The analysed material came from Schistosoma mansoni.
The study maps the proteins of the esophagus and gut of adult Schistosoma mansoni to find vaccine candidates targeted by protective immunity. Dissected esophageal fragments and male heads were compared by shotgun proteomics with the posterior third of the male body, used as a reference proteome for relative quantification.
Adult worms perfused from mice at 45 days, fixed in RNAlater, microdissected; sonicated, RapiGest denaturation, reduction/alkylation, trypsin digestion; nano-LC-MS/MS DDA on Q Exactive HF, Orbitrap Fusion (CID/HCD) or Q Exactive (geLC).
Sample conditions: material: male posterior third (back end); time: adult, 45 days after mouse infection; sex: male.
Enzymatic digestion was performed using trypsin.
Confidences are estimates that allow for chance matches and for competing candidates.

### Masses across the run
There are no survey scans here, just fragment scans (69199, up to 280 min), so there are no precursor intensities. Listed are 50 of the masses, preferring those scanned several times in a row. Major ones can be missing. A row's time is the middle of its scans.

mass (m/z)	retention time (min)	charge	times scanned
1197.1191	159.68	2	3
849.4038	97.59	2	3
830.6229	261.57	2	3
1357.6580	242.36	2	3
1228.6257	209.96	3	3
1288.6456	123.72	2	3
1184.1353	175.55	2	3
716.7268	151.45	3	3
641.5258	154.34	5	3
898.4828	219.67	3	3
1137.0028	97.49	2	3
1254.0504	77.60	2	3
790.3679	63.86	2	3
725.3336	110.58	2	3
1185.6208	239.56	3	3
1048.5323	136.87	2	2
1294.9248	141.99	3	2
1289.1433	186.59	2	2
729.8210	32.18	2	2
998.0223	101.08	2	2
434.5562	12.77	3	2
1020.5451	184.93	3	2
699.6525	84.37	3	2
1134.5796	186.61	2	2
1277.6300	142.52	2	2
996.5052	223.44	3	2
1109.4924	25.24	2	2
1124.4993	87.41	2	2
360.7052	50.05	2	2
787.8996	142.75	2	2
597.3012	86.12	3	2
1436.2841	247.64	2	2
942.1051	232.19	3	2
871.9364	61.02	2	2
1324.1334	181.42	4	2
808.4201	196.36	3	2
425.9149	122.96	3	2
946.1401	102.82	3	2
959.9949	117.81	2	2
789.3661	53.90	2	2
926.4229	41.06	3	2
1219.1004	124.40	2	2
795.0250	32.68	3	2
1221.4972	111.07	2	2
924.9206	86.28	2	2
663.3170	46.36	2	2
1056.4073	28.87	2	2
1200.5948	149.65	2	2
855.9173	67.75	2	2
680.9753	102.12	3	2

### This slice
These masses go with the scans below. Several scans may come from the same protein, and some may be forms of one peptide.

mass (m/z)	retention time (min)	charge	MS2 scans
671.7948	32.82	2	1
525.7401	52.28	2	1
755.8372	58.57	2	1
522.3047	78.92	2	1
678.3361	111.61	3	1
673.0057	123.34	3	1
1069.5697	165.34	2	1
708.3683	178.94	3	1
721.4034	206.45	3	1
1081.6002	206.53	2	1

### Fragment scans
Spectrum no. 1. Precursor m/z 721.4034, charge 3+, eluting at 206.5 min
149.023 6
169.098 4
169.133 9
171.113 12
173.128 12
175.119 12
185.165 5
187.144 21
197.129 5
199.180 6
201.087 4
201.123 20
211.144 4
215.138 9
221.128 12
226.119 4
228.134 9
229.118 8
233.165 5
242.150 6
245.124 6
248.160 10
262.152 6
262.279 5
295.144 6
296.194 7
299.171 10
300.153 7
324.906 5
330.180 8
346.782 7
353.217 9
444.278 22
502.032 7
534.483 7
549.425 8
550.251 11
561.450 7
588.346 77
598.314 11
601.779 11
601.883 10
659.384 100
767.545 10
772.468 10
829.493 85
Assignment: VAESLQFFIQGLGLAGGLVSR (0.90)
From: Family S33 non-peptidase homologue (S33 family) (A0A3Q0KUE1)
Ions assigned: y1 175.12, y2 262.15, y6 588.35, y7 659.38, y8 772.47, y9 829.49, b2 171.11, b3 300.15, y2-17 245.12, int. SL-28 173.13, int. AE 201.09, int. SL 201.12, int. GLG 228.13, int. LQ 242.15, int. FF 295.14, int. IQG 299.17

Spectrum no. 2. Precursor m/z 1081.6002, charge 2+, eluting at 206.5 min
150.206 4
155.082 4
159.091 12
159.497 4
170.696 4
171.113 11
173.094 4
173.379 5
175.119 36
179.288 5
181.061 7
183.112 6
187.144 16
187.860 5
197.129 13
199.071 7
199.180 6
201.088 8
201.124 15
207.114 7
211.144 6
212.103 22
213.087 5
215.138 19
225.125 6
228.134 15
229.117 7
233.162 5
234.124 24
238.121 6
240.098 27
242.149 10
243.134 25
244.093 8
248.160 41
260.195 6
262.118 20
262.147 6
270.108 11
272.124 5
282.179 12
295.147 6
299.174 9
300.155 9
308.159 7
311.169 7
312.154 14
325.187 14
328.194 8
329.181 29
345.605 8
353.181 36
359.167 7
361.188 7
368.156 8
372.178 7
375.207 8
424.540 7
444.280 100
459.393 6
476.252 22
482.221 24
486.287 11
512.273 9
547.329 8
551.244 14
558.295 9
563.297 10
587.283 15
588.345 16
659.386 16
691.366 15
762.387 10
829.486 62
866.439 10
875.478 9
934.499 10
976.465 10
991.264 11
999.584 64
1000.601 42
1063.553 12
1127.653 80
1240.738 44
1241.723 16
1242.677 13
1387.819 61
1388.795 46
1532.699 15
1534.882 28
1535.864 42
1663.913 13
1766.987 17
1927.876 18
Same neutral mass as scan 1, at another charge and at about the same time. Shared peaks include scan 1's b2, b3, y1, y2, y6, y7 and y9.
Assignment: VAESLQFFIQGLGLAGGLVSR (0.99)
From: Family S33 non-peptidase homologue (S33 family) (A0A3Q0KUE1)
Ions assigned: y1 175.12, y2 262.15, y6 588.35, y7 659.39, y9 829.49, y11 999.58, y12 1127.65, y13 1240.74, y14 1387.82, y15 1534.88, b2 171.11, b3 300.16, int. GLG 228.13, int. GLA 242.15, int. SLQ-18 311.17, int. SLQ 329.18, int. SLQF 476.25

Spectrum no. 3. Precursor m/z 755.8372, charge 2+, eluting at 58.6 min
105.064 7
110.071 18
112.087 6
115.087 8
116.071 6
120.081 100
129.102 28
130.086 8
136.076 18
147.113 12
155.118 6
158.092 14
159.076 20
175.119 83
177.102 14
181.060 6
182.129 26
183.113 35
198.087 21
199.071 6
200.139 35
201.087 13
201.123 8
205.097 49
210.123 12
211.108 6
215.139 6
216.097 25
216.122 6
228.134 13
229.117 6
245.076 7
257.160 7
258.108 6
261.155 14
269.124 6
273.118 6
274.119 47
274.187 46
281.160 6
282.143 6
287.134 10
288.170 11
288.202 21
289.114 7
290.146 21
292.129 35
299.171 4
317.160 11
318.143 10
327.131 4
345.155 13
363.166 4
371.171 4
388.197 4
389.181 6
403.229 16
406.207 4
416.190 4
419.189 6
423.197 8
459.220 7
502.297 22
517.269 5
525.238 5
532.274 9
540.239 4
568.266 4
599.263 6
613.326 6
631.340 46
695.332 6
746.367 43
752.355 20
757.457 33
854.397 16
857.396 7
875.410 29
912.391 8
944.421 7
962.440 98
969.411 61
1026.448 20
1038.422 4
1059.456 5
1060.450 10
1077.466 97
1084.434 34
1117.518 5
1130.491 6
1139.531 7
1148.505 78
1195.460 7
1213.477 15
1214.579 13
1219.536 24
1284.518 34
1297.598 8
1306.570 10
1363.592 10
Assignment: FGSAADSEDEVEVR (0.99)
From: Family S33 non-peptidase homologue (S33 family) (A0A3Q0KUE1)
Ions assigned: y1 175.12, y2 274.19, y3 403.23, y4 502.30, y5 631.34, y6 746.37, y7 875.41, y8 962.44, y9 1077.47, y10 1148.51, y11 1219.54, y12 1306.57, y13 1363.59, b2 205.10, b3 292.13, b4 363.17, y1-17 158.09, y2-17 257.16, y5-18 613.33, y7-18 857.40, y8-18 944.42, y9-18 1059.46, y9-17 1060.45, y10-18 1130.49, b3-18 274.12, b4-18 345.16, b5-18 416.19, a2 177.10, int. SA 159.08, int. GSA-18 198.09, int. EV-28 201.12, int. EV-18 211.11, int. GSA 216.10, int. EV 229.12, int. ED 245.08, int. AAD 258.11, int. GSAA 287.13, immonium R-17 112.09, immonium F 120.08

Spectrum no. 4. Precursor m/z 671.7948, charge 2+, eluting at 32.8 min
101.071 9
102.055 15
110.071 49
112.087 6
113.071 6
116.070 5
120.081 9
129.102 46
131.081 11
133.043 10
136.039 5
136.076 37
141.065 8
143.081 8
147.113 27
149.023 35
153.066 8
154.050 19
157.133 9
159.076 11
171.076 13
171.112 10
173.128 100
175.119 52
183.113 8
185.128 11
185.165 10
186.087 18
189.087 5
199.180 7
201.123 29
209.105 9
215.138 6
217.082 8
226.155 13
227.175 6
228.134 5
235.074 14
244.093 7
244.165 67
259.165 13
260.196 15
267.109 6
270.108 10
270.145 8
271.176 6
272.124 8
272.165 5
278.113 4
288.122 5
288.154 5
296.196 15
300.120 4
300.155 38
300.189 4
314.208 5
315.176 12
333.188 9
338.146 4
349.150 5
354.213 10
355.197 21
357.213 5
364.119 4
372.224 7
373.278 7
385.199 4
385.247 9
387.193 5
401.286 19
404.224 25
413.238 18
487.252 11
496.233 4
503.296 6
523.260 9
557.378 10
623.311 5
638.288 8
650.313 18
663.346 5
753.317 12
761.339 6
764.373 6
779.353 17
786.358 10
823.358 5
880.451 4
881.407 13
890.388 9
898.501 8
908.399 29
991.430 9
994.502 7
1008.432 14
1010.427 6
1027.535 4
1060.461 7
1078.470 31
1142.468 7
Assignment: SLSM[Oxidation]EEYDQPK (0.99)
From: Family S33 non-peptidase homologue (S33 family) (A0A3Q0KUE1)
Ions assigned: y1 147.11, y2 244.17, y3 372.22, y4 487.25, y5 650.31, y6 779.35, y7 908.40, y9 1142.47, b2 201.12, b3 288.15, y1-18 129.10, y2-18 226.16, y3-18 354.21, y3-17 355.20, y6-18 761.34, y7-18 890.39, y8-64 991.43, y9-64 1078.47, b2-18 183.11, b3-18 270.15, a2 173.13, int. SM[Oxidation]E 364.12, immonium Q 101.07, immonium E 102.06, immonium Y 136.08
Probable second peptide in the scan: ANYLKDDQYGR (2+, m/z 671.82): y1 175.12, b2 186.09, b3 349.15, y4 523.26, y5 638.29, y6 753.32, y7 881.41

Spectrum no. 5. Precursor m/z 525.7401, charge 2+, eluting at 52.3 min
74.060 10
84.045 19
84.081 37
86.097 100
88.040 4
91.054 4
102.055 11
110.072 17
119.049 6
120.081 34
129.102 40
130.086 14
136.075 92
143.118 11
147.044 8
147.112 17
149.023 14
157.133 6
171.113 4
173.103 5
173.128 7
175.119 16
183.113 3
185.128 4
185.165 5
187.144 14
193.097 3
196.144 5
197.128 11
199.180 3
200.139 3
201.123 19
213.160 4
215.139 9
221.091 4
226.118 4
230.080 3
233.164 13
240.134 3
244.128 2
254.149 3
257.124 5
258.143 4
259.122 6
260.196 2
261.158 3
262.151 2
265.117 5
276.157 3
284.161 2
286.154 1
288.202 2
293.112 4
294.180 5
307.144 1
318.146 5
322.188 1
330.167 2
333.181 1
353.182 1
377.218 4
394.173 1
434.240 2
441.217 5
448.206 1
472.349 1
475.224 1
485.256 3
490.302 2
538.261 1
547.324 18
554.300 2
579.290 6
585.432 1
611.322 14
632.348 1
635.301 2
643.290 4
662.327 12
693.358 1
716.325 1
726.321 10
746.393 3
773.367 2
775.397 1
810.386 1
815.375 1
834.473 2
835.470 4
Assignment: FIM[Oxidation]SFM[Oxidation]SR (0.95)
From: Family S33 non-peptidase homologue (S33 family) (A0A3Q0KUE1)
Ions assigned: y1 175.12, y2 262.15, y5 643.29, b2 261.16, y5-64 579.29, y6-64 726.32, a2 233.16, immonium L/I 86.10, immonium F 120.08

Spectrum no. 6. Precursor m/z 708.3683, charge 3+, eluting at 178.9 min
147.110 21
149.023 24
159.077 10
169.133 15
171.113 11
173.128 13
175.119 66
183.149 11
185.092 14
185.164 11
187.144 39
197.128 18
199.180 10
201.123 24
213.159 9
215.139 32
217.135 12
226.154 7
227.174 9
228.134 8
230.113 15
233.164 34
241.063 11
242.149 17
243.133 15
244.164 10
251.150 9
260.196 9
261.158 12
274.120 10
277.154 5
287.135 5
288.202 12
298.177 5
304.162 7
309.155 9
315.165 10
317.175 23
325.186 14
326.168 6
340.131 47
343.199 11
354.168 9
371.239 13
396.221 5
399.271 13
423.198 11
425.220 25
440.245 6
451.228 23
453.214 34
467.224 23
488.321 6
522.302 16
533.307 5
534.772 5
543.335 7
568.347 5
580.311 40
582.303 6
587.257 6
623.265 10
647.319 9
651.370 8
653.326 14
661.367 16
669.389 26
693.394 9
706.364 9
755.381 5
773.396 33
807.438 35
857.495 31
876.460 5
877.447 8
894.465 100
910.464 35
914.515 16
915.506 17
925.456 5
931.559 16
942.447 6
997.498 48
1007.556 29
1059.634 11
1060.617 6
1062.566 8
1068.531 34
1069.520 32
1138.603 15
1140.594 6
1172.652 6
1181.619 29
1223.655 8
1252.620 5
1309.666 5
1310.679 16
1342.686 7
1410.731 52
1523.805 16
Assignment: C[Pyro-carbamidomethyl]PVLFLTGALASHNHTVFR (0.75)
From: Family S33 non-peptidase homologue (S33 family) (A0A3Q0KUE1), if the peptide is right
Ions assigned: y1 175.12, y4 522.30, y6 773.40, y7 910.46, y8 997.50, y9 1068.53, y9(2+) 534.77, y10 1181.62, y12 1309.67, y13 1410.73, y14 1523.81, b2 241.06, b3 340.13, b4 453.21, y6-18 755.38, y10-18(2+) 582.30, a4 425.22, int. TGA 230.11, int. GAL 242.15, int. LTGA 343.20

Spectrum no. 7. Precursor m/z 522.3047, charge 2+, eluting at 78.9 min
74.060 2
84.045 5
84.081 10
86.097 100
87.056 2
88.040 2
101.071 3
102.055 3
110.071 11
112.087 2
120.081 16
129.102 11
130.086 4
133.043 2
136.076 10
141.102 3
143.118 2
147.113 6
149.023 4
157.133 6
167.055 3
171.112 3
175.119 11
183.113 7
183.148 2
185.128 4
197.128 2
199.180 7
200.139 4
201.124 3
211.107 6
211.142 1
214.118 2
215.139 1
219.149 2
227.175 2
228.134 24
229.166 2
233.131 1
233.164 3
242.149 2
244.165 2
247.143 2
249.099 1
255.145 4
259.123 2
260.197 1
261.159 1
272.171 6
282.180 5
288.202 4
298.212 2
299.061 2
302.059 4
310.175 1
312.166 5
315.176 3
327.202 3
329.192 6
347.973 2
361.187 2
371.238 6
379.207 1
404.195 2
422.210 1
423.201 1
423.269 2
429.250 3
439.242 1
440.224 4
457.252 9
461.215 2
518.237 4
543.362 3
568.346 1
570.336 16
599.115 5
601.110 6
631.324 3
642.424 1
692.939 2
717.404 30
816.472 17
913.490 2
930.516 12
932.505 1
Assignment: INVFIQGPR (0.99)
From: Family S33 non-peptidase homologue (S33 family) (A0A3Q0KUE1)
Ions assigned: y1 175.12, y2 272.17, y3 329.19, y4 457.25, y5 570.34, y6 717.40, y7 816.47, y8 930.52, b2 228.13, b3 327.20, y2-17 255.15, y3-17 312.17, y4-18 439.24, y4-17 440.22, y8-17 913.49, b2-17 211.11, b3-17 310.18, a2 200.14, int. NV 214.12, int. VF-28 219.15, int. FI-28 233.16, int. IQ 242.15, int. VF 247.14, int. FI 261.16, int. NVF 361.19, immonium Q-17 84.05, immonium L/I 86.10, immonium N 87.06, immonium Q 101.07, immonium R-17 112.09, immonium F 120.08

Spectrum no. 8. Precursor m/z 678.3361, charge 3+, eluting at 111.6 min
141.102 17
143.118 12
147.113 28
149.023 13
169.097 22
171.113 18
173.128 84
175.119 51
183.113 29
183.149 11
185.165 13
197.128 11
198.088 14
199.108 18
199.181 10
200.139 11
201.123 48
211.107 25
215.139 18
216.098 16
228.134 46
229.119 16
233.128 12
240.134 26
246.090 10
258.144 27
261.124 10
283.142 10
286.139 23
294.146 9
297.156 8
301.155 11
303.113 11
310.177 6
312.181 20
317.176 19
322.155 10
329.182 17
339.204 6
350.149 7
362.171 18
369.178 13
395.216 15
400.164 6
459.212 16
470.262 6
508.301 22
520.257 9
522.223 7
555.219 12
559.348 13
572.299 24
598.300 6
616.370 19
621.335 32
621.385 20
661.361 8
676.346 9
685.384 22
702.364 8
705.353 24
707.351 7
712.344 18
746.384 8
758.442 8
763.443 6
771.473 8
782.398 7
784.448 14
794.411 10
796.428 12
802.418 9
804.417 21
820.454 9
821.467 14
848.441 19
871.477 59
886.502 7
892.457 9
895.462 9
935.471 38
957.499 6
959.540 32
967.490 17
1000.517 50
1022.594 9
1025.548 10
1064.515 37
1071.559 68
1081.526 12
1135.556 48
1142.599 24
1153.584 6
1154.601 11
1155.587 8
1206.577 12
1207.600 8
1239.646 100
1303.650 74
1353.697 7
Assignment: LNTVGMNPAAESYLLM[Oxidation]HR (0.99)
From: Family S33 non-peptidase homologue (S33 family) (A0A3Q0KUE1)
Ions assigned: y1 175.12, y2 312.18, y3 459.21, y4 572.30, y5 685.38, y6 848.44, y7 935.47, y8 1064.52, y9 1135.56, y10 1206.58, y11 1303.65, b2 228.13, b3 329.18, y3-64 395.22, y4-64 508.30, y5-64 621.39, y6-64 784.45, y7-64 871.48, y8-64 1000.52, y9-64 1071.56, y10-64 1142.60, y11-64 1239.65, y12-64 1353.70, b2-17 211.11, b6-18 598.30, b7-18 712.34, a2 200.14, int. PAA 240.13, int. TVG 258.14, int. NPA 283.14, int. GMN 303.11, int. PAAE 369.18, int. GMNP 400.16
Probable second peptide in the scan: TVEGFGFGPTLTK (2+, m/z 677.35): y1 147.11, b2 201.12, y5 559.35, y6 616.37, y8 820.45, y11 1153.58, b12 1207.60

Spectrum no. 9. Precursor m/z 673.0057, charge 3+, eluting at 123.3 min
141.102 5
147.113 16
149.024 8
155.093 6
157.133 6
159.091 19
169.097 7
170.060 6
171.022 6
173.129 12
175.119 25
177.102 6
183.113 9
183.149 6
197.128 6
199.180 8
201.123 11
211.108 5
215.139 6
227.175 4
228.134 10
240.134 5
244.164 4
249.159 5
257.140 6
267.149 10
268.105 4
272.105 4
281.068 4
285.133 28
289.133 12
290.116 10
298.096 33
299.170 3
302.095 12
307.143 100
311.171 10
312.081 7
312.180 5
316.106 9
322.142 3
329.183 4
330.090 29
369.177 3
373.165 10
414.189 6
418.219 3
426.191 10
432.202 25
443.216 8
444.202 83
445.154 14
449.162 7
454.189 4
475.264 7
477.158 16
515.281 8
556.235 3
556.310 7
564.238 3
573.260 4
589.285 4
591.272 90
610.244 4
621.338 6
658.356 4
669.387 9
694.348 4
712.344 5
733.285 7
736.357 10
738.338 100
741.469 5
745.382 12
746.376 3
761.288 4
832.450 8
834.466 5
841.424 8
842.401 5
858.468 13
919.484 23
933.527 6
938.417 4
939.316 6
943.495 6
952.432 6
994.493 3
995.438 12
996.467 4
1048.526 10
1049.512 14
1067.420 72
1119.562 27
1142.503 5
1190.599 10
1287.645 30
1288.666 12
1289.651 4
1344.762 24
Compared with scan 8, this peptide measures about 15.99 Da lighter. Shared peaks include that scan's b2, b3, y1 and y2. Moved by the same mass: scan 8's y3 to 443.22, y5 to 669.39, y6 to 832.45, y7 to 919.48, y8 to 1048.53.
Assignment: LNTVGMNPAAESYLLMHR (0.99)
From: Family S33 non-peptidase homologue (S33 family) (A0A3Q0KUE1)
Ions assigned: y1 175.12, y2 312.18, y3 443.22, y5 669.39, y6 832.45, y7 919.48, y8 1048.53, y9 1119.56, y10 1190.60, y11 1287.65, b2 228.13, b3 329.18, y3-17 426.19, b2-17 211.11, b3-18 311.17, b7-18 712.34

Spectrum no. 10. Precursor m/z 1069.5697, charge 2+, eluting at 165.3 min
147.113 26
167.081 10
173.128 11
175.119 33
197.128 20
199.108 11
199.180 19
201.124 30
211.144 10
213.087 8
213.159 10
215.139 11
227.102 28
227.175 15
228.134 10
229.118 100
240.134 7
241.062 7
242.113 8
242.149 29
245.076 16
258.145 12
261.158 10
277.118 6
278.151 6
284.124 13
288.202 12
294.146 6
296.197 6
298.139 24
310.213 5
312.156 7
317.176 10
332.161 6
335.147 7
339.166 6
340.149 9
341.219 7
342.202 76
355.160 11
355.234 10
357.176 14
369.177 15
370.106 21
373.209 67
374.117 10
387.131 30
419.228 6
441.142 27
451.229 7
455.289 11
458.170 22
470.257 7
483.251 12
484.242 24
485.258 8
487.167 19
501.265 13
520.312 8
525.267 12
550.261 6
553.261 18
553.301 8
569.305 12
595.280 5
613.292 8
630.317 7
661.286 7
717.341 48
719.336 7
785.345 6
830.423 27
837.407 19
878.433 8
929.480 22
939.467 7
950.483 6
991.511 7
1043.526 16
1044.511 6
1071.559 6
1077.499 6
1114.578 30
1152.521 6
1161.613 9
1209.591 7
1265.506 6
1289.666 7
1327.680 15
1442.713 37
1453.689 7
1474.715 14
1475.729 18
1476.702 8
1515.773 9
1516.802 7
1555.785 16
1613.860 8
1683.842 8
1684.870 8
Assignment: VELIQLDNVANVLSEQPEK (0.99)
From: Family S33 non-peptidase homologue (S33 family) (A0A3Q0KUE1)
Ions assigned: y1 147.11, y3 373.21, y4 501.27, y5 630.32, y6 717.34, y7 830.42, y8 929.48, y9 1043.53, y10 1114.58, y12 1327.68, y13 1442.71, y14 1555.79, y15 1683.84, b2 229.12, b3 342.20, b4 455.29, y2-18 258.15, y4-18 483.25, y4-17 484.24, y5-17 613.29, a2 201.12, int. PE-28 199.11, int. LI-28 199.18, int. VL 213.16, int. PE 227.10, int. LI 227.18, int. IQ 242.15, int. EQP 355.16, int. LIQ 355.23, int. QLD 357.18, int. IQLD 470.26

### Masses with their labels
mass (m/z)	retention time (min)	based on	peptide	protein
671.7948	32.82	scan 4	SLSM[Oxidation]EEYDQPK	Family S33 non-peptidase homologue (S33 family) (A0A3Q0KUE1)
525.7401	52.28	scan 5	FIM[Oxidation]SFM[Oxidation]SR	Family S33 non-peptidase homologue (S33 family) (A0A3Q0KUE1)
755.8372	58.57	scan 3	FGSAADSEDEVEVR	Family S33 non-peptidase homologue (S33 family) (A0A3Q0KUE1)
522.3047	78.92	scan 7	INVFIQGPR	Family S33 non-peptidase homologue (S33 family) (A0A3Q0KUE1)
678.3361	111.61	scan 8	LNTVGMNPAAESYLLM[Oxidation]HR	Family S33 non-peptidase homologue (S33 family) (A0A3Q0KUE1)
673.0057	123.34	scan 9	LNTVGMNPAAESYLLMHR	Family S33 non-peptidase homologue (S33 family) (A0A3Q0KUE1)
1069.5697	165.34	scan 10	VELIQLDNVANVLSEQPEK	Family S33 non-peptidase homologue (S33 family) (A0A3Q0KUE1)
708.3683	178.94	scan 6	C[Pyro-carbamidomethyl]PVLFLTGALASHNHTVFR (uncertain)	Family S33 non-peptidase homologue (S33 family) (A0A3Q0KUE1), if the peptide is right
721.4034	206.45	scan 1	VAESLQFFIQGLGLAGGLVSR	Family S33 non-peptidase homologue (S33 family) (A0A3Q0KUE1)
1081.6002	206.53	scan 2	VAESLQFFIQGLGLAGGLVSR	Family S33 non-peptidase homologue (S33 family) (A0A3Q0KUE1)

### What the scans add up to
- Scans 1, 2, 3, 4, 5, 7, 8, 9 and 10: 7 peptides of Family S33 non-peptidase homologue (S33 family) (A0A3Q0KUE1). These scans cover residues 17-25, 156-187, 209-216, 265-304 and 317-327 of its 363 residues. Scan 6 may belong here too.